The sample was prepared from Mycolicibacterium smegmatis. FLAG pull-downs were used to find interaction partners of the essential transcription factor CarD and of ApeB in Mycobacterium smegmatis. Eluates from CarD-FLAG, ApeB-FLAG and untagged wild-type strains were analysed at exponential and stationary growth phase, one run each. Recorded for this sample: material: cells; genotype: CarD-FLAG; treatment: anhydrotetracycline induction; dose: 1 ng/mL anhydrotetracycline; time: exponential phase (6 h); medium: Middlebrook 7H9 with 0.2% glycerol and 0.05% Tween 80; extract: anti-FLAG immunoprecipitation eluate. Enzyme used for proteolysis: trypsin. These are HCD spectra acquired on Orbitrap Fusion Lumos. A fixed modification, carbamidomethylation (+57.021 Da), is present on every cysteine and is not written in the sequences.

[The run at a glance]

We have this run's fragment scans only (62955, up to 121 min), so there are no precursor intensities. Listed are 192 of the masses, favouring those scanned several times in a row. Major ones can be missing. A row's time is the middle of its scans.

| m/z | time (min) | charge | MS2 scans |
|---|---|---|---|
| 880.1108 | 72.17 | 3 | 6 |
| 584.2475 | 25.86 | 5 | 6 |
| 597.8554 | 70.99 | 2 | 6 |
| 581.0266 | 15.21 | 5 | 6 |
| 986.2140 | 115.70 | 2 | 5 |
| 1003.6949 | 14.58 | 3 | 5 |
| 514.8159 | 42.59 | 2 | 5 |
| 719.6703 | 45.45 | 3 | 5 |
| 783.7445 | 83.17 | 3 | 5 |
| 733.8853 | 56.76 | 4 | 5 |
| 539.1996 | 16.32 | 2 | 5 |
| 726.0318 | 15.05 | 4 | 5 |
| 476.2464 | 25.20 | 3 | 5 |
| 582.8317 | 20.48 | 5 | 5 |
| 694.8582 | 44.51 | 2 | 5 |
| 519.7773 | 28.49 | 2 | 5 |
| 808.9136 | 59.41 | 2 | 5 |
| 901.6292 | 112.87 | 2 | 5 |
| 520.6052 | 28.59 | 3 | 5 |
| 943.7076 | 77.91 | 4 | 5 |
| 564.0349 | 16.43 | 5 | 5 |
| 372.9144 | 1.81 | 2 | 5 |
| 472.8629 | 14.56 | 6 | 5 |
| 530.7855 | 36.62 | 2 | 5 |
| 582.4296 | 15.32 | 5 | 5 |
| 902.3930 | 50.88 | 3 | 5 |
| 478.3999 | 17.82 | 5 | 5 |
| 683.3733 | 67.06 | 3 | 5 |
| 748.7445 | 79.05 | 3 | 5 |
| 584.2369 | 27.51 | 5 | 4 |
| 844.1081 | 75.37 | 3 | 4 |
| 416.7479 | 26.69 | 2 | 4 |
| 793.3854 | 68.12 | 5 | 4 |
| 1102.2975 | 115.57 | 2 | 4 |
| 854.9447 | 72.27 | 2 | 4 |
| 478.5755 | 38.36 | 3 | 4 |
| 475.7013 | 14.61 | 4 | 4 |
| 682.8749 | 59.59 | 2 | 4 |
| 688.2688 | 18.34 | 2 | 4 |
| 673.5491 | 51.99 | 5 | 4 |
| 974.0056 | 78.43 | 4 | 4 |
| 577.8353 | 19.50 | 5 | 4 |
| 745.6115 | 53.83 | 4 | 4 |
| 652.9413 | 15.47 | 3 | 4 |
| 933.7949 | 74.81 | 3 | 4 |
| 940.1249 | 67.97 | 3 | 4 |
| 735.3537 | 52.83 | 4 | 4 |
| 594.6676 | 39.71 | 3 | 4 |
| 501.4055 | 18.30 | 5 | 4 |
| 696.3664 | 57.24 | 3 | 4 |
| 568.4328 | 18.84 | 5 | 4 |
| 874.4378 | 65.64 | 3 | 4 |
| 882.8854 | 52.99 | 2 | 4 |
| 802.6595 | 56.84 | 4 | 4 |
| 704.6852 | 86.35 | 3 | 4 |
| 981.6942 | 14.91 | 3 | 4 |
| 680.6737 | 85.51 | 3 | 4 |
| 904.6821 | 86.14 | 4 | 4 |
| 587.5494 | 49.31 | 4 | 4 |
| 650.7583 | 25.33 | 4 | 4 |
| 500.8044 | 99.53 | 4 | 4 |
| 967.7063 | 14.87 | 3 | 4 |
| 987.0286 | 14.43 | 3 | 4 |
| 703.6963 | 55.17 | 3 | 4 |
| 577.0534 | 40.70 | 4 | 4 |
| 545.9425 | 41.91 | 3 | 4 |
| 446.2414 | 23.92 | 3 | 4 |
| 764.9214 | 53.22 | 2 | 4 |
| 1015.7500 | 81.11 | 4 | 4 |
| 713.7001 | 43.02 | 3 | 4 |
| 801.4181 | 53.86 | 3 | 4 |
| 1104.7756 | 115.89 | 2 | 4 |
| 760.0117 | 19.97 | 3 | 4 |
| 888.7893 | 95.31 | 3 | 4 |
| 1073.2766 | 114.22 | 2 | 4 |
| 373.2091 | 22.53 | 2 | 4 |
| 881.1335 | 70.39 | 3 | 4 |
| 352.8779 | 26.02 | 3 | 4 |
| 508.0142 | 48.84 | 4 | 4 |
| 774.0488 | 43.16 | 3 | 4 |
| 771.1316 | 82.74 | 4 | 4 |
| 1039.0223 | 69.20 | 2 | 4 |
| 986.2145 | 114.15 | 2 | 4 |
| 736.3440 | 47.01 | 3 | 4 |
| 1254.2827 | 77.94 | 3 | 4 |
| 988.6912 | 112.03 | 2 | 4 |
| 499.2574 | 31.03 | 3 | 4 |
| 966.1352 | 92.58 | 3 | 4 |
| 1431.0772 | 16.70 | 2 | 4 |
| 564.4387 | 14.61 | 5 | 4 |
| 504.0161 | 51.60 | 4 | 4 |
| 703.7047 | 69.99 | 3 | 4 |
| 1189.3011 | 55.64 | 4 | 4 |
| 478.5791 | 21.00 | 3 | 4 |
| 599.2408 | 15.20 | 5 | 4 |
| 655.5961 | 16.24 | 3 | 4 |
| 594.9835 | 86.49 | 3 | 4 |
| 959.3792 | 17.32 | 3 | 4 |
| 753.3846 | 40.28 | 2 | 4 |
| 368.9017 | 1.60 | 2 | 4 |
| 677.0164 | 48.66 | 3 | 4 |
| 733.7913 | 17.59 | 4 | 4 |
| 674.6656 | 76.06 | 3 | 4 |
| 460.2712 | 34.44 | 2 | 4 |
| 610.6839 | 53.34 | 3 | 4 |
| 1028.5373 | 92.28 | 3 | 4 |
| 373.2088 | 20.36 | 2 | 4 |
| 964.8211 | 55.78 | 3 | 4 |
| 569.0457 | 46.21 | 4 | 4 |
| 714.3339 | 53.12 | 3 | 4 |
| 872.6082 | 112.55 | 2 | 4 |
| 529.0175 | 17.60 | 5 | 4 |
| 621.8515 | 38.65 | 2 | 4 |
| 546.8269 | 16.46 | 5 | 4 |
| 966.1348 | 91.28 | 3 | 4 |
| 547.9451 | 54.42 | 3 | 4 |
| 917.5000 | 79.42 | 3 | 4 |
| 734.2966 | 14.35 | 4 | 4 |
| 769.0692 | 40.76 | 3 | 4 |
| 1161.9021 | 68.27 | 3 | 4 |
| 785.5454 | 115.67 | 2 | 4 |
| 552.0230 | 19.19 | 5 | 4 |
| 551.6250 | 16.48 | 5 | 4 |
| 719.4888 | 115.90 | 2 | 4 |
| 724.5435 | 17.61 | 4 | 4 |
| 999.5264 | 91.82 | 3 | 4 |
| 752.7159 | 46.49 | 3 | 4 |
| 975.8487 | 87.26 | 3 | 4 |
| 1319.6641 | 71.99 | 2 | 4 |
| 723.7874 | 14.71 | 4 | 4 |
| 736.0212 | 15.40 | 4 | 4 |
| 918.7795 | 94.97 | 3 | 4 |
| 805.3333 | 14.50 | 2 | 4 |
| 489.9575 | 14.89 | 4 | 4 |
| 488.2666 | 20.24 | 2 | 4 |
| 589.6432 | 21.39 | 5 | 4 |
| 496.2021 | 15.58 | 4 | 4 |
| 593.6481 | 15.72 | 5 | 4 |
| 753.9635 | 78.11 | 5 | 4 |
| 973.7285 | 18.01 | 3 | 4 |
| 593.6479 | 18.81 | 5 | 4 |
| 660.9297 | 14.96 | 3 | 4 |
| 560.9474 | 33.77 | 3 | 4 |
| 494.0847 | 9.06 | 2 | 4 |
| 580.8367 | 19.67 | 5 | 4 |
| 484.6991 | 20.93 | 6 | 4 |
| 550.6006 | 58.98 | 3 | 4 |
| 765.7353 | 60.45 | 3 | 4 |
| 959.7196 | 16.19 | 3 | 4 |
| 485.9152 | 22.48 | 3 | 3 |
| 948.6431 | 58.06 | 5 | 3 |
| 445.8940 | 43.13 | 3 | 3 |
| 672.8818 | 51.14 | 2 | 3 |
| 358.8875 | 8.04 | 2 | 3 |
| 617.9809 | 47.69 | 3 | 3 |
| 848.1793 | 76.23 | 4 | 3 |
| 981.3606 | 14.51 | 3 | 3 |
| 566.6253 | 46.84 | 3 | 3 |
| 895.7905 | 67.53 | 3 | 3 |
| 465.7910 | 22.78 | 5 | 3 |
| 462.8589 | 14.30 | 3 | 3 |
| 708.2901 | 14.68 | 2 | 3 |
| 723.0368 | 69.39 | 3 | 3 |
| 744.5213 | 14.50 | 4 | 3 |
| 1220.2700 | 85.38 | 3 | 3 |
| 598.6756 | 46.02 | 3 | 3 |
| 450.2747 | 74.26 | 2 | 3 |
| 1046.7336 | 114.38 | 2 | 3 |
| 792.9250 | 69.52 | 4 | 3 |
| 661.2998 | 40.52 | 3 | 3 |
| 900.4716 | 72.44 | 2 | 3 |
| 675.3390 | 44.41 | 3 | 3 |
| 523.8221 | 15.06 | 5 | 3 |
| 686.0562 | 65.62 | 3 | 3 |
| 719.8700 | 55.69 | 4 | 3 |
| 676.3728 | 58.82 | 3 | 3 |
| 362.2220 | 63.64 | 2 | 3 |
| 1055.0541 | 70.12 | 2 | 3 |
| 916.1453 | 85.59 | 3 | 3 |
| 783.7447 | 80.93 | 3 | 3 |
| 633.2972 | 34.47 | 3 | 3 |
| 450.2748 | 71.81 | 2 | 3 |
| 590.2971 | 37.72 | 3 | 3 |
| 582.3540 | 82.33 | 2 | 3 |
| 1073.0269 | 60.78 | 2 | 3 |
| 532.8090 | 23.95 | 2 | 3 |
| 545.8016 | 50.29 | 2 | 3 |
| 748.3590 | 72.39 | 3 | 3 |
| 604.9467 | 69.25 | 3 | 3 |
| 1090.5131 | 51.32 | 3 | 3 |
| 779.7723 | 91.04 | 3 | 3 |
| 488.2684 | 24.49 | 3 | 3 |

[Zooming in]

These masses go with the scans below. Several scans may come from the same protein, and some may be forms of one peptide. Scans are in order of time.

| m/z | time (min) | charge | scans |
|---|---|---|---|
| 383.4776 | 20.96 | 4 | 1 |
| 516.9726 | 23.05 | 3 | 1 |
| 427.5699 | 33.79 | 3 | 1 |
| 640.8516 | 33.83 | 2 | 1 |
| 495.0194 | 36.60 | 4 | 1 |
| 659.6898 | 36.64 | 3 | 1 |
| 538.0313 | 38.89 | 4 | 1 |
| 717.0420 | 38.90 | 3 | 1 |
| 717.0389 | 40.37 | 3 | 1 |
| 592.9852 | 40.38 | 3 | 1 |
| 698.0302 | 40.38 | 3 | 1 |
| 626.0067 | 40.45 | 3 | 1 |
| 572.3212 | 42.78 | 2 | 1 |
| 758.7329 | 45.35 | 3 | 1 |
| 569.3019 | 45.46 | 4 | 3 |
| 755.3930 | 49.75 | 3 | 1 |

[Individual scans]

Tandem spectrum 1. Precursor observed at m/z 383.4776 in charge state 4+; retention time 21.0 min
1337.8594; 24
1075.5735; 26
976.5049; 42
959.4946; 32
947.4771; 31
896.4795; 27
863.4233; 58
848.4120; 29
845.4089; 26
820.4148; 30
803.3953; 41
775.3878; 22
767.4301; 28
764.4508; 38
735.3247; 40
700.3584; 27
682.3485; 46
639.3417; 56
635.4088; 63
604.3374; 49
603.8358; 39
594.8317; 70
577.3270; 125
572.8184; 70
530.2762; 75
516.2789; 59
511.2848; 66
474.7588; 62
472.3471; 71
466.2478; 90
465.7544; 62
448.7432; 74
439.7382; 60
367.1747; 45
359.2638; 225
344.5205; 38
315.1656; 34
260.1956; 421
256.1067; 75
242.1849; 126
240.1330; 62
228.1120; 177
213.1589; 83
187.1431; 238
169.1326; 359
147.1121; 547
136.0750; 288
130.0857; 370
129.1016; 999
Best candidate: TIKGE(-h2o)QKEYLVLK (45%); T(-h2o)IKGEQKEYLVLK (40%)
These differ only in where the modification sits.
Source protein: RNA polymerase-binding transcription factor CarD (carD, A0R561)
Labelled peaks (top candidate):
1337.8594; 24 "?"
1075.5735; 26 "?"
976.5049; 42 "?"
959.4946; 32 "?"
947.4771; 31 "?"
896.4795; 27 "b8"
863.4233; 58 "?"
848.4120; 29 "?"
845.4089; 26 "?"
820.4148; 30 "?"
803.3953; 41 "?"
775.3878; 22 "?"
767.4301; 28 "b7"
764.4508; 38 "y6"
735.3247; 40 "?"
700.3584; 27 "?"
682.3485; 46 "?"
639.3417; 56 "b6"
635.4088; 63 "y5"
604.3374; 49 "?"
603.8358; 39 "?"
594.8317; 70 "y10++"
577.3270; 125 "?"
572.8184; 70 "?"
530.2762; 75 "b9++"
516.2789; 59 "?"
511.2848; 66 "b5"
474.7588; 62 "?"
472.3471; 71 "y4"
466.2478; 90 "?"
465.7544; 62 "?"
448.7432; 74 "b8++"
439.7382; 60 "b8-H2O++"
367.1747; 45 "?"
359.2638; 225 "y3"
344.5205; 38 "?"
315.1656; 34 "?"
260.1956; 421 "y2"
256.1067; 75 "?"
242.1849; 126 "y2-H2O"
240.1330; 62 "?"
228.1120; 177 "?"
213.1589; 83 "LV internal"
187.1431; 238 "a2"
169.1326; 359 "?"
147.1121; 547 "y1"
136.0750; 288 "imm Y"
130.0857; 370 "y1-NH3"
129.1016; 999 "y1-H2O"

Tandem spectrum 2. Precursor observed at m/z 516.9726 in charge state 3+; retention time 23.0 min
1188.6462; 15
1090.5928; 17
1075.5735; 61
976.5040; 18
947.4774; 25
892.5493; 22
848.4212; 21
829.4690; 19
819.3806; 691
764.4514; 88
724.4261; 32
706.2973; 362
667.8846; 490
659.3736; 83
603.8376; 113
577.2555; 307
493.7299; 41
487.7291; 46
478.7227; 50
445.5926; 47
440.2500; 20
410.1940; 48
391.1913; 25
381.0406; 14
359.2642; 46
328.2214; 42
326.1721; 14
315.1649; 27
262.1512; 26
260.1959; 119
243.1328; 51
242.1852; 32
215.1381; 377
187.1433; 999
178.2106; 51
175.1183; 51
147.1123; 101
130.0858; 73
Best candidate: TIKGEQKEYLVLK (99%)
Source protein: RNA polymerase-binding transcription factor CarD (carD, A0R561)
Labelled peaks:
1188.6462; 15 "?"
1090.5928; 17 "?"
1075.5735; 61 "?"
976.5040; 18 "?"
947.4774; 25 "?"
892.5493; 22 "y7"
848.4212; 21 "?"
829.4690; 19 "?"
819.3806; 691 "?"
764.4514; 88 "y6"
724.4261; 32 "y12++"
706.2973; 362 "?"
667.8846; 490 "y11++"
659.3736; 83 "y11-NH3++"
603.8376; 113 "y10++"
577.2555; 307 "?"
493.7299; 41 "?"
487.7291; 46 "?"
478.7227; 50 "?"
445.5926; 47 "y11+++"
440.2500; 20 "?"
410.1940; 48 "?"
391.1913; 25 "?"
381.0406; 14 "?"
359.2642; 46 "y3"
328.2214; 42 "?"
326.1721; 14 "?"
315.1649; 27 "KGE internal"
262.1512; 26 "?"
260.1959; 119 "y2"
243.1328; 51 "?"
242.1852; 32 "y2-H2O"
215.1381; 377 "b2"
187.1433; 999 "a2"
178.2106; 51 "?"
175.1183; 51 "?"
147.1123; 101 "y1"
130.0858; 73 "y1-NH3"
Probably co-isolated: TLLEGEESR, 2+, precursor 517.26. Ions: 175.12 is y1, 262.15 is y2, 328.22 is b3, 391.19 is y3, 577.26 is y5, 706.30 is y6, 819.38 is y7

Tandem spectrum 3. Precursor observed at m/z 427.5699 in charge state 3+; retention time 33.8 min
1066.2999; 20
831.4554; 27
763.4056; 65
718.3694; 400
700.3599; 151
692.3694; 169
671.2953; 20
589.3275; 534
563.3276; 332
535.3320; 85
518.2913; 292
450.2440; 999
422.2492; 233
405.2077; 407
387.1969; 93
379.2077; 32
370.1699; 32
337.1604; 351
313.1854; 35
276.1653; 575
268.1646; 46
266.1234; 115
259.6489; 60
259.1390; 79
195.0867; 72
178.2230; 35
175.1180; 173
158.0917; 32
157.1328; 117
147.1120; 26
Best candidate: HGAALIEAIETR (99%)
Source protein: RNA polymerase-binding transcription factor CarD (carD, A0R561)
Labelled peaks:
1066.2999; 20 "?"
831.4554; 27 "y7"
763.4056; 65 "b8"
718.3694; 400 "y6"
700.3599; 151 "y6-H2O"
692.3694; 169 "b7"
671.2953; 20 "?"
589.3275; 534 "y5"
563.3276; 332 "b6"
535.3320; 85 "a6"
518.2913; 292 "y4"
450.2440; 999 "b5"
422.2492; 233 "a5"
405.2077; 407 "y3"
387.1969; 93 "y3-H2O"
379.2077; 32 "?"
370.1699; 32 "?"
337.1604; 351 "b4"
313.1854; 35 "GAAL internal"
276.1653; 575 "y2"
268.1646; 46 "?"
266.1234; 115 "b3"
259.6489; 60 "y4++"
259.1390; 79 "y2-NH3"
195.0867; 72 "b2"
178.2230; 35 "?"
175.1180; 173 "y1"
158.0917; 32 "y1-NH3"
157.1328; 117 "?"
147.1120; 26 "?"

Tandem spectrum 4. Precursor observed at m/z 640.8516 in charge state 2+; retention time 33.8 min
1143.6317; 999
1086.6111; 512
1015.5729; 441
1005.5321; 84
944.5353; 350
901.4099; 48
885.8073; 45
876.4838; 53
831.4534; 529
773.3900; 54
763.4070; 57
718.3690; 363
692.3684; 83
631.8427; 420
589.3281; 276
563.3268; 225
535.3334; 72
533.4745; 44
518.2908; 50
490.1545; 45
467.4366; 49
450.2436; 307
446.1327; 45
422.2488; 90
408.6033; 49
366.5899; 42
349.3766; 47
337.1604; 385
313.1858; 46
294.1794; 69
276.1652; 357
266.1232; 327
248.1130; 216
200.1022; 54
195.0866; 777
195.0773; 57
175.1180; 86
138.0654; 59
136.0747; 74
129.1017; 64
The same neutral mass as scan 3, in a different charge state and at about the same time. Recurring here: scan 3's b7, b8, y1, y2, y4, y5, y6 and y7.
Best candidate: HGAALIEAIETR (99%)
Source protein: RNA polymerase-binding transcription factor CarD (carD, A0R561)
Labelled peaks:
1143.6317; 999 "y11"
1086.6111; 512 "y10"
1015.5729; 441 "y9"
1005.5321; 84 "b10"
944.5353; 350 "y8"
901.4099; 48 "?"
885.8073; 45 "?"
876.4838; 53 "b9"
831.4534; 529 "y7"
773.3900; 54 "?"
763.4070; 57 "b8"
718.3690; 363 "y6"
692.3684; 83 "b7"
631.8427; 420 "p-H2O++"
589.3281; 276 "y5"
563.3268; 225 "b6"
535.3334; 72 "a6"
533.4745; 44 "?"
518.2908; 50 "y4"
490.1545; 45 "?"
467.4366; 49 "?"
450.2436; 307 "b5"
446.1327; 45 "?"
422.2488; 90 "a5"
408.6033; 49 "?"
366.5899; 42 "?"
349.3766; 47 "?"
337.1604; 385 "b4"
313.1858; 46 "GAAL internal"
294.1794; 69 "?"
276.1652; 357 "y2"
266.1232; 327 "b3"
248.1130; 216 "b3-H2O"
200.1022; 54 "GAA internal"
195.0866; 777 "b2"
195.0773; 57 "?"
175.1180; 86 "y1"
138.0654; 59 "?"
136.0747; 74 "?"
129.1017; 64 "?"

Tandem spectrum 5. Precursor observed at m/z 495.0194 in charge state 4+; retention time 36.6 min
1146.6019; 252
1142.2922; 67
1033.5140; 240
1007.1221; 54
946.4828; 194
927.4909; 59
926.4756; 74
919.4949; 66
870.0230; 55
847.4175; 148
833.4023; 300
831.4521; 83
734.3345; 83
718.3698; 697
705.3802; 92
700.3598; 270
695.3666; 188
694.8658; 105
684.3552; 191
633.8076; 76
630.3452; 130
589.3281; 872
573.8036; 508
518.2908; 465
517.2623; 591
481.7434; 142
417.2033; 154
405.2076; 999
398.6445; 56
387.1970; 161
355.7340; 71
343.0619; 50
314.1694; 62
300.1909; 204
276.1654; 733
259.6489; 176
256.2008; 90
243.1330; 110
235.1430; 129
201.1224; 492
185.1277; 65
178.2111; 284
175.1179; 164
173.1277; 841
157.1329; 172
Compared with scan 4, this peptide measures about 696.36 Da heavier. Recurring here: that scan's y1, y2, y4, y5, y6 and y7. Moved by the same mass: scan 4's b4 to 1033.51 (b10 here), b5 to 1146.60 (b11 here).
Best candidate: TVVYPHHGAALIEAIETR (99%)
Source protein: RNA polymerase-binding transcription factor CarD (carD, A0R561)
Labelled peaks:
1146.6019; 252 "b11"
1142.2922; 67 "?"
1033.5140; 240 "b10"
1007.1221; 54 "?"
946.4828; 194 "?"
927.4909; 59 "?"
926.4756; 74 "?"
919.4949; 66 "?"
870.0230; 55 "?"
847.4175; 148 "?"
833.4023; 300 "?"
831.4521; 83 "y7"
734.3345; 83 "?"
718.3698; 697 "y6"
705.3802; 92 "?"
700.3598; 270 "y6-H2O"
695.3666; 188 "?"
694.8658; 105 "b13++"
684.3552; 191 "?"
633.8076; 76 "?"
630.3452; 130 "b12++"
589.3281; 872 "y5"
573.8036; 508 "b11++"
518.2908; 465 "y4"
517.2623; 591 "b10++"
481.7434; 142 "b9++"
417.2033; 154 "?"
405.2076; 999 "y3"
398.6445; 56 "?"
387.1970; 161 "y3-H2O"
355.7340; 71 "?"
343.0619; 50 "?"
314.1694; 62 "IEA internal"
300.1909; 204 "b3"
276.1654; 733 "y2"
259.6489; 176 "y4++"
256.2008; 90 "?"
243.1330; 110 "IE internal"
235.1430; 129 "?"
201.1224; 492 "b2"
185.1277; 65 "AL internal"
178.2111; 284 "?"
175.1179; 164 "y1"
173.1277; 841 "a2"
157.1329; 172 "AL-CO internal"

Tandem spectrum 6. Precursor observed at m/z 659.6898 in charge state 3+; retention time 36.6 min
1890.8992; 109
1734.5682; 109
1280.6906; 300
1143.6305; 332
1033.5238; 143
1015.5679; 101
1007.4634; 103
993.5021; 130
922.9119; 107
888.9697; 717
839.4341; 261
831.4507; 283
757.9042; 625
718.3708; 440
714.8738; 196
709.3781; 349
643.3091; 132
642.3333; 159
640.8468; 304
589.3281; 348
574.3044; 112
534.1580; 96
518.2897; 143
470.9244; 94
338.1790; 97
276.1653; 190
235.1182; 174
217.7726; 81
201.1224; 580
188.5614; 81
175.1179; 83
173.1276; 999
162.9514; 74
The same neutral mass as scan 5, in a different charge state and at about the same time. The peaks in common include that scan's b2, b10, y1, y2, y4, y5, y6 and y7.
Best candidate: TVVYPHHGAALIEAIETR (99%)
Source protein: RNA polymerase-binding transcription factor CarD (carD, A0R561)
Labelled peaks:
1890.8992; 109 "?"
1734.5682; 109 "?"
1280.6906; 300 "y12"
1143.6305; 332 "y11"
1033.5238; 143 "b10"
1015.5679; 101 "y9"
1007.4634; 103 "?"
993.5021; 130 "?"
922.9119; 107 "?"
888.9697; 717 "y16++"
839.4341; 261 "y15++"
831.4507; 283 "y7"
757.9042; 625 "y14++"
718.3708; 440 "y6"
714.8738; 196 "?"
709.3781; 349 "y13++"
643.3091; 132 "?"
642.3333; 159 "?"
640.8468; 304 "y12++"
589.3281; 348 "y5"
574.3044; 112 "?"
534.1580; 96 "?"
518.2897; 143 "y4"
470.9244; 94 "?"
338.1790; 97 "?"
276.1653; 190 "y2"
235.1182; 174 "PH internal"
217.7726; 81 "?"
201.1224; 580 "b2"
188.5614; 81 "?"
175.1179; 83 "y1"
173.1276; 999 "a2"
162.9514; 74 "?"

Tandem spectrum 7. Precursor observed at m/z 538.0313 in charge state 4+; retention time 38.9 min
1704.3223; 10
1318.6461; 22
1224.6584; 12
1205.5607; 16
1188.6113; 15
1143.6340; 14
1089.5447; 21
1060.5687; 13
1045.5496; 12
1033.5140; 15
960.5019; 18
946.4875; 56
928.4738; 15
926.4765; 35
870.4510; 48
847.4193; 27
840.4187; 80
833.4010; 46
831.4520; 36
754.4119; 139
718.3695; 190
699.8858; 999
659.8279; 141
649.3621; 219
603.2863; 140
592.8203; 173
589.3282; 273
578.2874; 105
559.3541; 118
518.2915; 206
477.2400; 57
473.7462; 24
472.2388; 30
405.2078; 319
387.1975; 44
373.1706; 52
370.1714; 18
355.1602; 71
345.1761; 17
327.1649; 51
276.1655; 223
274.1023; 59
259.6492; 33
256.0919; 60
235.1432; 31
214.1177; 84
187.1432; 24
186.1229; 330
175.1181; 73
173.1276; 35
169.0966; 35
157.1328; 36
Compared with scan 5, the neutral mass is about 172.05 Da heavier. Recurring here: that scan's y1, y2, y3, y4, y4++, y5, y6 and y7. Shifted by that mass, divided by the ion's charge: that scan's b2 to 373.17 (b4 here), b3 to 472.24 (b5 here), b10 to 1205.56 (b12 here), b10++ to 603.29 (b12++ here), b11 to 1318.65 (b13 here).
Best candidate: GDTVVYPHHGAALIEAIETR (99%)
Source protein: RNA polymerase-binding transcription factor CarD (carD, A0R561)
Labelled peaks:
1704.3223; 10 "?"
1318.6461; 22 "b13"
1224.6584; 12 "?"
1205.5607; 16 "b12"
1188.6113; 15 "?"
1143.6340; 14 "y11"
1089.5447; 21 "?"
1060.5687; 13 "?"
1045.5496; 12 "?"
1033.5140; 15 "?"
960.5019; 18 "?"
946.4875; 56 "?"
928.4738; 15 "b18-H2O++"
926.4765; 35 "?"
870.4510; 48 "?"
847.4193; 27 "?"
840.4187; 80 "?"
833.4010; 46 "?"
831.4520; 36 "y7"
754.4119; 139 "?"
718.3695; 190 "y6"
699.8858; 999 "?"
659.8279; 141 "b13++"
649.3621; 219 "?"
603.2863; 140 "b12++"
592.8203; 173 "?"
589.3282; 273 "y5"
578.2874; 105 "?"
559.3541; 118 "?"
518.2915; 206 "y4"
477.2400; 57 "?"
473.7462; 24 "?"
472.2388; 30 "b5"
405.2078; 319 "y3"
387.1975; 44 "y3-H2O"
373.1706; 52 "b4"
370.1714; 18 "?"
355.1602; 71 "b4-H2O"
345.1761; 17 "a4"
327.1649; 51 "?"
276.1655; 223 "y2"
274.1023; 59 "b3"
259.6492; 33 "y4++"
256.0919; 60 "b3-H2O"
235.1432; 31 "?"
214.1177; 84 "?"
187.1432; 24 "?"
186.1229; 330 "?"
175.1181; 73 "y1"
173.1276; 35 "?"
169.0966; 35 "?"
157.1328; 36 "?"

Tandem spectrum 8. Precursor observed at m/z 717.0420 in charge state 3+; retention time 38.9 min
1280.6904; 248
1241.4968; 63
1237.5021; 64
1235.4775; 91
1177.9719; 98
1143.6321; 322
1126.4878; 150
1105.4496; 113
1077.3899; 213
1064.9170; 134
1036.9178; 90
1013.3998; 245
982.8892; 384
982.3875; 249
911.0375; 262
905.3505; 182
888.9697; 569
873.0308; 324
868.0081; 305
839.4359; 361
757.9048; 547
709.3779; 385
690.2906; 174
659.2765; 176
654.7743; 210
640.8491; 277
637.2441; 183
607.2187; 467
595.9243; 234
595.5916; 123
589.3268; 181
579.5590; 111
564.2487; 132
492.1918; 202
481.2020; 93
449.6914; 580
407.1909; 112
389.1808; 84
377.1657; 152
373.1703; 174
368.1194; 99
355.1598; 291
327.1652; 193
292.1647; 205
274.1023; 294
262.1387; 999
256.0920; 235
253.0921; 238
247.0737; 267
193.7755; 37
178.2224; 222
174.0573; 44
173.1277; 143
The same neutral mass as scan 7, in a different charge state and at about the same time. Shared peaks include scan 7's b3, b4, y5 and y11.
Best candidate: GDTVVYPHHGAALIEAIETR (90%)
Source protein: RNA polymerase-binding transcription factor CarD (carD, A0R561)
Labelled peaks:
1280.6904; 248 "y12"
1241.4968; 63 "?"
1237.5021; 64 "?"
1235.4775; 91 "?"
1177.9719; 98 "?"
1143.6321; 322 "y11"
1126.4878; 150 "?"
1105.4496; 113 "?"
1077.3899; 213 "?"
1064.9170; 134 "?"
1036.9178; 90 "?"
1013.3998; 245 "?"
982.8892; 384 "?"
982.3875; 249 "?"
911.0375; 262 "?"
905.3505; 182 "?"
888.9697; 569 "y16++"
873.0308; 324 "?"
868.0081; 305 "?"
839.4359; 361 "y15++"
757.9048; 547 "y14++"
709.3779; 385 "y13++"
690.2906; 174 "?"
659.2765; 176 "?"
654.7743; 210 "?"
640.8491; 277 "y12++"
637.2441; 183 "?"
607.2187; 467 "?"
595.9243; 234 "?"
595.5916; 123 "?"
589.3268; 181 "y5"
579.5590; 111 "?"
564.2487; 132 "?"
492.1918; 202 "?"
481.2020; 93 "?"
449.6914; 580 "?"
407.1909; 112 "?"
389.1808; 84 "?"
377.1657; 152 "?"
373.1703; 174 "b4"
368.1194; 99 "?"
355.1598; 291 "b4-H2O"
327.1652; 193 "?"
292.1647; 205 "?"
274.1023; 294 "b3"
262.1387; 999 "?"
256.0920; 235 "b3-H2O"
253.0921; 238 "?"
247.0737; 267 "?"
193.7755; 37 "?"
178.2224; 222 "?"
174.0573; 44 "?"
173.1277; 143 "?"

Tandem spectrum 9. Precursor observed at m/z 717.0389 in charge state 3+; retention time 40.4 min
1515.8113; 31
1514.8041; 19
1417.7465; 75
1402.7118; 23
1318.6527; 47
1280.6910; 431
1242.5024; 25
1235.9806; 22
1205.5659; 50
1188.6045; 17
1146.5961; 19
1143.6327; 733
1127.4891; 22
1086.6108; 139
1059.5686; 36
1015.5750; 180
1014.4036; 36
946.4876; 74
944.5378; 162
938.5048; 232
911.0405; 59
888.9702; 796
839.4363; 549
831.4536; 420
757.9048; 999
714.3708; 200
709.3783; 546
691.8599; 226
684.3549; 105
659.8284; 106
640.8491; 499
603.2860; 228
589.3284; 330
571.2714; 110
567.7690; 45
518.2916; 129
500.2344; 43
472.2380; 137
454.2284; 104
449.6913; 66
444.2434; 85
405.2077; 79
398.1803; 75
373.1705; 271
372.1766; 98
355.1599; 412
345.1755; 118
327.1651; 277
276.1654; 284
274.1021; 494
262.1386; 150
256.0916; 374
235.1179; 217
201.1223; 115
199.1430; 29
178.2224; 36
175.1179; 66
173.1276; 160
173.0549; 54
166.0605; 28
Same neutral mass as scan 7, in a different charge state. Recurring here: that scan's b13++, y1, y2, y3, y4, y5, y7 and y11.
Best candidate: GDTVVYPHHGAALIEAIETR (99%)
Source protein: RNA polymerase-binding transcription factor CarD (carD, A0R561)
Labelled peaks:
1515.8113; 31 "y14 iso1"
1514.8041; 19 "y14"
1417.7465; 75 "y13"
1402.7118; 23 "?"
1318.6527; 47 "b13"
1280.6910; 431 "y12"
1242.5024; 25 "?"
1235.9806; 22 "?"
1205.5659; 50 "b12"
1188.6045; 17 "?"
1146.5961; 19 "?"
1143.6327; 733 "y11"
1127.4891; 22 "?"
1086.6108; 139 "y10"
1059.5686; 36 "?"
1015.5750; 180 "y9"
1014.4036; 36 "?"
946.4876; 74 "?"
944.5378; 162 "y8"
938.5048; 232 "y17++"
911.0405; 59 "?"
888.9702; 796 "y16++"
839.4363; 549 "y15++"
831.4536; 420 "y7"
757.9048; 999 "y14++"
714.3708; 200 "?"
709.3783; 546 "y13++"
691.8599; 226 "?"
684.3549; 105 "?"
659.8284; 106 "b13++"
640.8491; 499 "y12++"
603.2860; 228 "b12++"
589.3284; 330 "y5"
571.2714; 110 "PHHGAA internal"
567.7690; 45 "b11++"
518.2916; 129 "y4"
500.2344; 43 "PHHGA internal"
472.2380; 137 "b5"
454.2284; 104 "b5-H2O"
449.6913; 66 "?"
444.2434; 85 "a5"
405.2077; 79 "y3"
398.1803; 75 "YPH internal"
373.1705; 271 "b4"
372.1766; 98 "PHH internal"
355.1599; 412 "b4-H2O"
345.1755; 118 "a4"
327.1651; 277 "?"
276.1654; 284 "y2"
274.1021; 494 "b3"
262.1386; 150 "?"
256.0916; 374 "b3-H2O"
235.1179; 217 "PH internal"
201.1223; 115 "TV internal"
199.1430; 29 "VV internal"
178.2224; 36 "?"
175.1179; 66 "y1"
173.1276; 160 "TV-CO internal"
173.0549; 54 "b2"
166.0605; 28 "?"

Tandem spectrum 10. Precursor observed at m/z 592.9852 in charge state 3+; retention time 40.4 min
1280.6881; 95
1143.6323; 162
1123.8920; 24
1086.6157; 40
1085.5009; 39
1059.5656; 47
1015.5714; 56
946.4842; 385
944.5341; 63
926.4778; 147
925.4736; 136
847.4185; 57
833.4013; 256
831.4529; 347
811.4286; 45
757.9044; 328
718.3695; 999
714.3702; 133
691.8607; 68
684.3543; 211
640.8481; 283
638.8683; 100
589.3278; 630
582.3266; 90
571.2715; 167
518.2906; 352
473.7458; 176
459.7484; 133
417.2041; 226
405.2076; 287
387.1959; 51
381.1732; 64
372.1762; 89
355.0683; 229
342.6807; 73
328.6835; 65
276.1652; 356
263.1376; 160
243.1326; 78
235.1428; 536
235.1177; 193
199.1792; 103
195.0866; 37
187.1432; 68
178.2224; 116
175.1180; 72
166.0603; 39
Against scan 6, this peptide measures about 200.11 Da lighter. Recurring here: that scan's y5, y6, y7, y9, y11, y12, y12++ and y14++. Shifted by that mass: scan 6's b10 to 833.40 (b8 here).
Best candidate: VYPHHGAALIEAIETR (99%)
Source protein: RNA polymerase-binding transcription factor CarD (carD, A0R561)
Labelled peaks:
1280.6881; 95 "y12"
1143.6323; 162 "y11"
1123.8920; 24 "?"
1086.6157; 40 "y10"
1085.5009; 39 "?"
1059.5656; 47 "b10"
1015.5714; 56 "y9"
946.4842; 385 "b9"
944.5341; 63 "y8"
926.4778; 147 "?"
925.4736; 136 "?"
847.4185; 57 "?"
833.4013; 256 "b8"
831.4529; 347 "y7"
811.4286; 45 "?"
757.9044; 328 "y14++"
718.3695; 999 "y6"
714.3702; 133 "?"
691.8607; 68 "?"
684.3543; 211 "?"
640.8481; 283 "y12++"
638.8683; 100 "?"
589.3278; 630 "y5"
582.3266; 90 "?"
571.2715; 167 "PHHGAA internal"
518.2906; 352 "y4"
473.7458; 176 "b9++"
459.7484; 133 "?"
417.2041; 226 "b8++"
405.2076; 287 "y3"
387.1959; 51 "y3-H2O"
381.1732; 64 "?"
372.1762; 89 "PHH internal"
355.0683; 229 "?"
342.6807; 73 "?"
328.6835; 65 "?"
276.1652; 356 "y2"
263.1376; 160 "b2"
243.1326; 78 "IE internal"
235.1428; 536 "a2"
235.1177; 193 "PH internal"
199.1792; 103 "?"
195.0866; 37 "HG internal"
187.1432; 68 "?"
178.2224; 116 "?"
175.1180; 72 "y1"
166.0603; 39 "?"

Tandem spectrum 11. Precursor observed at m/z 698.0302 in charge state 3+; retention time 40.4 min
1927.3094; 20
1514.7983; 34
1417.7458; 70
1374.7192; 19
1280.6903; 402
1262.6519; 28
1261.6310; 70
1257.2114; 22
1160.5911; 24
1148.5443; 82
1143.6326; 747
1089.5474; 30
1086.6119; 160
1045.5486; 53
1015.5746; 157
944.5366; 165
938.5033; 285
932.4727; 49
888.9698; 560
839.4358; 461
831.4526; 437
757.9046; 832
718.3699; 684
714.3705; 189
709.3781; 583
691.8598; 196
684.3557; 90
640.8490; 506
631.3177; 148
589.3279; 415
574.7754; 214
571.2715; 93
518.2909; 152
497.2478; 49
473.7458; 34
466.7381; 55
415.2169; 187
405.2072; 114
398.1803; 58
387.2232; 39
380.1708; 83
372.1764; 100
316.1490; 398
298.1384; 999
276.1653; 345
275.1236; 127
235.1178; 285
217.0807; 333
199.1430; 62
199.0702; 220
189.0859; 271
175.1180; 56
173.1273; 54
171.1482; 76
Against scan 9, this peptide measures about 57.03 Da lighter. The peaks in common include scan 9's y12++, y13, y13++, y14, y14++, y15++, y16++ and y17++. Moved by the same mass, divided by the ion's charge: scan 9's b3 to 217.08 (b2 here), b4 to 316.15 (b3 here), b5 to 415.22 (b4 here), b12 to 1148.54 (b11 here), b12++ to 574.78 (b11++ here).
Best candidate: DTVVYPHHGAALIEAIETR (99%)
Source protein: RNA polymerase-binding transcription factor CarD (carD, A0R561)
Labelled peaks:
1927.3094; 20 "?"
1514.7983; 34 "y14"
1417.7458; 70 "y13"
1374.7192; 19 "b13"
1280.6903; 402 "y12"
1262.6519; 28 "?"
1261.6310; 70 "b12"
1257.2114; 22 "?"
1160.5911; 24 "?"
1148.5443; 82 "b11"
1143.6326; 747 "y11"
1089.5474; 30 "?"
1086.6119; 160 "y10"
1045.5486; 53 "?"
1015.5746; 157 "y9"
944.5366; 165 "y8"
938.5033; 285 "y17++"
932.4727; 49 "?"
888.9698; 560 "y16++"
839.4358; 461 "y15++"
831.4526; 437 "y7"
757.9046; 832 "y14++"
718.3699; 684 "y6"
714.3705; 189 "?"
709.3781; 583 "y13++"
691.8598; 196 "?"
684.3557; 90 "?"
640.8490; 506 "y12++"
631.3177; 148 "b12++"
589.3279; 415 "y5"
574.7754; 214 "b11++"
571.2715; 93 "PHHGAA internal"
518.2909; 152 "y4"
497.2478; 49 "VYPH internal"
473.7458; 34 "?"
466.7381; 55 "?"
415.2169; 187 "b4"
405.2072; 114 "y3"
398.1803; 58 "YPH internal"
387.2232; 39 "a4"
380.1708; 83 "?"
372.1764; 100 "PHH internal"
316.1490; 398 "b3"
298.1384; 999 "b3-H2O"
276.1653; 345 "y2"
275.1236; 127 "HH internal"
235.1178; 285 "PH internal"
217.0807; 333 "b2"
199.1430; 62 "VV internal"
199.0702; 220 "b2-H2O"
189.0859; 271 "a2"
175.1180; 56 "y1"
173.1273; 54 "?"
171.1482; 76 "VV-CO internal"

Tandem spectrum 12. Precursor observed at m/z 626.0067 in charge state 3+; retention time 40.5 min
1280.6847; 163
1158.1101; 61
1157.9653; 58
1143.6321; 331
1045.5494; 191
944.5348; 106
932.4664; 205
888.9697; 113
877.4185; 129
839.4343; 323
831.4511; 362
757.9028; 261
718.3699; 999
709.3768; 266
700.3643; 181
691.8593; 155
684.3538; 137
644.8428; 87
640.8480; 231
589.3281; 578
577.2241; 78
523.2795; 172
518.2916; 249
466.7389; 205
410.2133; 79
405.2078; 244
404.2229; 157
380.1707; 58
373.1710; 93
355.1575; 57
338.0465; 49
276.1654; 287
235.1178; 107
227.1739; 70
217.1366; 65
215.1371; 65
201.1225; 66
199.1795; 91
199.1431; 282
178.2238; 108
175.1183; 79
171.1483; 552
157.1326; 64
Against scan 10, the neutral mass is about 99.06 Da heavier. Recurring here: that scan's y5, y6, y7, y8, y11, y12, y12++ and y14++. Moved by the same mass, divided by the ion's charge: that scan's b8 to 932.47 (b9 here), b8++ to 466.74 (b9++ here), b9 to 1045.55 (b10 here), b9++ to 523.28 (b10++ here).
Best candidate: VVYPHHGAALIEAIETR (99%)
Source protein: RNA polymerase-binding transcription factor CarD (carD, A0R561)
Labelled peaks:
1280.6847; 163 "y12"
1158.1101; 61 "?"
1157.9653; 58 "?"
1143.6321; 331 "y11"
1045.5494; 191 "b10"
944.5348; 106 "y8"
932.4664; 205 "b9"
888.9697; 113 "y16++"
877.4185; 129 "?"
839.4343; 323 "y15++"
831.4511; 362 "y7"
757.9028; 261 "y14++"
718.3699; 999 "y6"
709.3768; 266 "y13++"
700.3643; 181 "y6-H2O"
691.8593; 155 "?"
684.3538; 137 "?"
644.8428; 87 "?"
640.8480; 231 "y12++"
589.3281; 578 "y5"
577.2241; 78 "?"
523.2795; 172 "b10++"
518.2916; 249 "y4"
466.7389; 205 "b9++"
410.2133; 79 "?"
405.2078; 244 "y3"
404.2229; 157 "?"
380.1707; 58 "?"
373.1710; 93 "?"
355.1575; 57 "?"
338.0465; 49 "?"
276.1654; 287 "y2"
235.1178; 107 "PH internal"
227.1739; 70 "LI internal"
217.1366; 65 "?"
215.1371; 65 "?"
201.1225; 66 "?"
199.1795; 91 "LI-CO internal"
199.1431; 282 "b2"
178.2238; 108 "?"
175.1183; 79 "y1"
171.1483; 552 "a2"
157.1326; 64 "?"

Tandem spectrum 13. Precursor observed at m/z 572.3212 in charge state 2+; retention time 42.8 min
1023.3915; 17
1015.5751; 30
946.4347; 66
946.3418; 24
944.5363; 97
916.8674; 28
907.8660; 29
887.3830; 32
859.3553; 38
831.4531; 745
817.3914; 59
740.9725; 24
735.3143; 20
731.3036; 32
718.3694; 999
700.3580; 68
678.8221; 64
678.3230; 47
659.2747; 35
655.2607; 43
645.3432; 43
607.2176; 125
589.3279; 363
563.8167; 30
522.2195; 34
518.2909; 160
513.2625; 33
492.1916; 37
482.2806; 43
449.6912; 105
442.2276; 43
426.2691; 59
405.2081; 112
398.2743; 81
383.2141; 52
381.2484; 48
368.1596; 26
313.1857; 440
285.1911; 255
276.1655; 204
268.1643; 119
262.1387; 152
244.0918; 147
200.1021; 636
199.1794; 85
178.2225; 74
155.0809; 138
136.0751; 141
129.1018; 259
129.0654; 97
Relative to scan 3, the neutral mass is about 137.06 Da lighter. Shared peaks include scan 3's y2, y3, y4, y5, y6 and y7. Shifted by that mass: that scan's b3 to 129.07 (b2 here), b4 to 200.10 (b3 here), b5 to 313.19 (b4 here), b6 to 426.27 (b5 here).
Best candidate: GAALIEAIETR (99%)
Source protein: RNA polymerase-binding transcription factor CarD (carD, A0R561)
Labelled peaks:
1023.3915; 17 "?"
1015.5751; 30 "y9"
946.4347; 66 "?"
946.3418; 24 "?"
944.5363; 97 "y8"
916.8674; 28 "?"
907.8660; 29 "?"
887.3830; 32 "?"
859.3553; 38 "?"
831.4531; 745 "y7"
817.3914; 59 "?"
740.9725; 24 "?"
735.3143; 20 "?"
731.3036; 32 "?"
718.3694; 999 "y6"
700.3580; 68 "y6-H2O"
678.8221; 64 "?"
678.3230; 47 "?"
659.2747; 35 "?"
655.2607; 43 "?"
645.3432; 43 "?"
607.2176; 125 "?"
589.3279; 363 "y5"
563.8167; 30 "?"
522.2195; 34 "?"
518.2909; 160 "y4"
513.2625; 33 "?"
492.1916; 37 "?"
482.2806; 43 "?"
449.6912; 105 "?"
442.2276; 43 "?"
426.2691; 59 "b5"
405.2081; 112 "y3"
398.2743; 81 "a5"
383.2141; 52 "?"
381.2484; 48 "?"
368.1596; 26 "?"
313.1857; 440 "b4"
285.1911; 255 "a4"
276.1655; 204 "y2"
268.1643; 119 "?"
262.1387; 152 "?"
244.0918; 147 "?"
200.1021; 636 "b3"
199.1794; 85 "?"
178.2225; 74 "?"
155.0809; 138 "?"
136.0751; 141 "?"
129.1018; 259 "?"
129.0654; 97 "b2"

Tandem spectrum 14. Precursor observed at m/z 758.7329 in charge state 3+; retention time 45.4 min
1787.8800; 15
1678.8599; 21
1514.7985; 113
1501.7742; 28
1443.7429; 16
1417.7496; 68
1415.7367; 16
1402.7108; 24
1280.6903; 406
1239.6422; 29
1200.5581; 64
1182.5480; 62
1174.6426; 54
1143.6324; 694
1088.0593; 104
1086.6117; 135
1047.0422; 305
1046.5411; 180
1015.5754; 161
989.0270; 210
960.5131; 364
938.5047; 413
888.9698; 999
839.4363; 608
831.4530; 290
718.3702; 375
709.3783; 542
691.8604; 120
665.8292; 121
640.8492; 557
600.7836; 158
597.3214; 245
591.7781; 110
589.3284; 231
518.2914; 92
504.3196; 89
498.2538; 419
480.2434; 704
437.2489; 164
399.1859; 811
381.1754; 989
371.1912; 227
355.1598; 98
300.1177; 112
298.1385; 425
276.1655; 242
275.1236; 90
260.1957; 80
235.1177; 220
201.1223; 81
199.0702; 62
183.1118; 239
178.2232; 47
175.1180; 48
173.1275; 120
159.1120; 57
Relative to scan 8, the neutral mass is about 125.07 Da heavier. The peaks in common include scan 8's y5, y11, y12, y12++, y13++, y15++ and y16++. Moved by the same mass: that scan's b3 to 399.19 (b4 here), b4 to 498.25 (b5 here).
Best candidate: (+26)-VGDTVVYPHHGAALIEAIETR (85%)
Source protein: RNA polymerase-binding transcription factor CarD (carD, A0R561)
Labelled peaks:
1787.8800; 15 "?"
1678.8599; 21 "?"
1514.7985; 113 "y14"
1501.7742; 28 "?"
1443.7429; 16 "b14"
1417.7496; 68 "y13"
1415.7367; 16 "a14"
1402.7108; 24 "?"
1280.6903; 406 "y12"
1239.6422; 29 "?"
1200.5581; 64 "?"
1182.5480; 62 "?"
1174.6426; 54 "?"
1143.6324; 694 "y11"
1088.0593; 104 "?"
1086.6117; 135 "y10"
1047.0422; 305 "y19++ iso1"
1046.5411; 180 "y19++"
1015.5754; 161 "y9"
989.0270; 210 "y18++"
960.5131; 364 "?"
938.5047; 413 "y17++"
888.9698; 999 "y16++"
839.4363; 608 "y15++"
831.4530; 290 "y7"
718.3702; 375 "y6"
709.3783; 542 "y13++"
691.8604; 120 "?"
665.8292; 121 "b13++"
640.8492; 557 "y12++"
600.7836; 158 "?"
597.3214; 245 "b6"
591.7781; 110 "?"
589.3284; 231 "y5"
518.2914; 92 "y4"
504.3196; 89 "?"
498.2538; 419 "b5"
480.2434; 704 "b5-H2O"
437.2489; 164 "?"
399.1859; 811 "b4"
381.1754; 989 "b4-H2O"
371.1912; 227 "a4"
355.1598; 98 "?"
300.1177; 112 "?"
298.1385; 425 "b3"
276.1655; 242 "y2"
275.1236; 90 "HH internal"
260.1957; 80 "?"
235.1177; 220 "PH internal"
201.1223; 81 "TV internal"
199.0702; 62 "?"
183.1118; 239 "b2"
178.2232; 47 "?"
175.1180; 48 "y1"
173.1275; 120 "TV-CO internal"
159.1120; 57 "?"

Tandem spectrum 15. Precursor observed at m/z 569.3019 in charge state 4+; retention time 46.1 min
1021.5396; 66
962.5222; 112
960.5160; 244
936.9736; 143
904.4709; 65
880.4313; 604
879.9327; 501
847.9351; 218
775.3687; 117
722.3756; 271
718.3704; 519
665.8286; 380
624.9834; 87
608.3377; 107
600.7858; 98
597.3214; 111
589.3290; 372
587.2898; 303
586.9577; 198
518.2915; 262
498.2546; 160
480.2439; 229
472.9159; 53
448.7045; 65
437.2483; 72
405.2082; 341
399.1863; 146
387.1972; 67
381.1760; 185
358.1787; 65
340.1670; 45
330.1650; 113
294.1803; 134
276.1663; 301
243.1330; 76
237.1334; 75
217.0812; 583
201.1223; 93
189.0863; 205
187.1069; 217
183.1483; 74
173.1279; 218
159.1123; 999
Same neutral mass as scan 14, in a different charge state. Shared peaks include that scan's b4, b5, b6, b13++, y2, y4, y5 and y6.
Best candidate: (+26)-VGDTVVYPHHGAALIEAIETR (85%)
Source protein: RNA polymerase-binding transcription factor CarD (carD, A0R561)
Labelled peaks:
1021.5396; 66 "?"
962.5222; 112 "?"
960.5160; 244 "?"
936.9736; 143 "?"
904.4709; 65 "?"
880.4313; 604 "?"
879.9327; 501 "?"
847.9351; 218 "?"
775.3687; 117 "?"
722.3756; 271 "b14++"
718.3704; 519 "y6"
665.8286; 380 "b13++"
624.9834; 87 "?"
608.3377; 107 "?"
600.7858; 98 "?"
597.3214; 111 "b6"
589.3290; 372 "y5"
587.2898; 303 "?"
586.9577; 198 "?"
518.2915; 262 "y4"
498.2546; 160 "b5"
480.2439; 229 "b5-H2O"
472.9159; 53 "?"
448.7045; 65 "?"
437.2483; 72 "?"
405.2082; 341 "y3"
399.1863; 146 "b4"
387.1972; 67 "y3-H2O"
381.1760; 185 "b4-H2O"
358.1787; 65 "?"
340.1670; 45 "?"
330.1650; 113 "?"
294.1803; 134 "?"
276.1663; 301 "y2"
243.1330; 76 "?"
237.1334; 75 "?"
217.0812; 583 "?"
201.1223; 93 "?"
189.0863; 205 "?"
187.1069; 217 "?"
183.1483; 74 "?"
173.1279; 218 "?"
159.1123; 999 "?"

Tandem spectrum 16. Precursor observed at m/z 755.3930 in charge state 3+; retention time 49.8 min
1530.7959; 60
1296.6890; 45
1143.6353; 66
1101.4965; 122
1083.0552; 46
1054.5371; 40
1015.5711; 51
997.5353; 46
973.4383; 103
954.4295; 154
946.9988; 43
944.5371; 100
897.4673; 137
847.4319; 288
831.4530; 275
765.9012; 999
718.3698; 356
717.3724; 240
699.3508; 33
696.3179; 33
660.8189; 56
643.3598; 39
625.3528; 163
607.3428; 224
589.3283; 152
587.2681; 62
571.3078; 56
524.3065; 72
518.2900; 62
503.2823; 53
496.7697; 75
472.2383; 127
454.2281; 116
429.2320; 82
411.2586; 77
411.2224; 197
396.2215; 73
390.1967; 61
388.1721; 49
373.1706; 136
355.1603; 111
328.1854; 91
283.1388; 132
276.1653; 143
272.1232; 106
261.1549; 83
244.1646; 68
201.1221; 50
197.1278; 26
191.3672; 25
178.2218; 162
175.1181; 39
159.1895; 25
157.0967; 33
Compared with scan 14, the neutral mass is about 10.02 Da lighter. Recurring here: scan 14's y1, y2, y4, y5, y6, y7, y9 and y11. Shifted by that mass, divided by the ion's charge: scan 14's b13++ to 660.82.
Best candidate: VGDTVVYPHH(ox)GAALIEAIETR (85%); VGDTVVYPH(ox)HGAALIEAIETR (5%)
These differ only in where the modification sits.
Source protein: RNA polymerase-binding transcription factor CarD (carD, A0R561)
Labelled peaks (top candidate):
1530.7959; 60 "y14"
1296.6890; 45 "y12"
1143.6353; 66 "y11"
1101.4965; 122 "?"
1083.0552; 46 "y20++"
1054.5371; 40 "y19++"
1015.5711; 51 "y9"
997.5353; 46 "?"
973.4383; 103 "?"
954.4295; 154 "?"
946.9988; 43 "?"
944.5371; 100 "y8"
897.4673; 137 "?"
847.4319; 288 "y15++"
831.4530; 275 "y7"
765.9012; 999 "y14++"
718.3698; 356 "y6"
717.3724; 240 "?"
699.3508; 33 "?"
696.3179; 33 "?"
660.8189; 56 "b13++"
643.3598; 39 "?"
625.3528; 163 "?"
607.3428; 224 "?"
589.3283; 152 "y5"
587.2681; 62 "PHH(ox)GAA internal"
571.3078; 56 "b6"
524.3065; 72 "?"
518.2900; 62 "y4"
503.2823; 53 "?"
496.7697; 75 "?"
472.2383; 127 "b5"
454.2281; 116 "b5-H2O"
429.2320; 82 "?"
411.2586; 77 "?"
411.2224; 197 "?"
396.2215; 73 "?"
390.1967; 61 "?"
388.1721; 49 "PHH(ox) internal"
373.1706; 136 "b4"
355.1603; 111 "b4-H2O"
328.1854; 91 "?"
283.1388; 132 "?"
276.1653; 143 "y2"
272.1232; 106 "b3"
261.1549; 83 "?"
244.1646; 68 "?"
201.1221; 50 "TV internal"
197.1278; 26 "?"
191.3672; 25 "?"
178.2218; 162 "?"
175.1181; 39 "y1"
159.1895; 25 "?"
157.0967; 33 "b2"

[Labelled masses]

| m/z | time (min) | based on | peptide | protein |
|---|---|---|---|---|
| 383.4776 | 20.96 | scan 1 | TIKGE(-h2o)QKEYLVLK (site uncertain) | carD |
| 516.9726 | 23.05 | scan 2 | TIKGEQKEYLVLK | carD |
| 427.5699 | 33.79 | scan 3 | HGAALIEAIETR | carD |
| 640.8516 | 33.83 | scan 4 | HGAALIEAIETR | carD |
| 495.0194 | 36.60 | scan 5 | TVVYPHHGAALIEAIETR | carD |
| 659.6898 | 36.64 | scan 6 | TVVYPHHGAALIEAIETR | carD |
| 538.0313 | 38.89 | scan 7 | GDTVVYPHHGAALIEAIETR | carD |
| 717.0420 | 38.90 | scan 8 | GDTVVYPHHGAALIEAIETR | carD |
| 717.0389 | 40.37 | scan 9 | GDTVVYPHHGAALIEAIETR | carD |
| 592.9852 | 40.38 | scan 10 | VYPHHGAALIEAIETR | carD |
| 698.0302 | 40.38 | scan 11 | DTVVYPHHGAALIEAIETR | carD |
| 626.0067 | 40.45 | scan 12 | VVYPHHGAALIEAIETR | carD |
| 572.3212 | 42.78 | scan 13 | GAALIEAIETR | carD |
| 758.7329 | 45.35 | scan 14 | (+26)-VGDTVVYPHHGAALIEAIETR | carD |
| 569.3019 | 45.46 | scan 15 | (+26)-VGDTVVYPHHGAALIEAIETR | carD |
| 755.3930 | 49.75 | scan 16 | VGDTVVYPHH(ox)GAALIEAIETR (site uncertain) | carD |

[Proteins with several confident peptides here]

- Scans 1, 2, 3, 4, 5, 6, 7, 8, 9, 10, 11, 12, 13, 14, 15 and 16: 9 peptides of RNA polymerase-binding transcription factor CarD (carD, A0R561). These scans cover residues 5-38 of its 162 residues.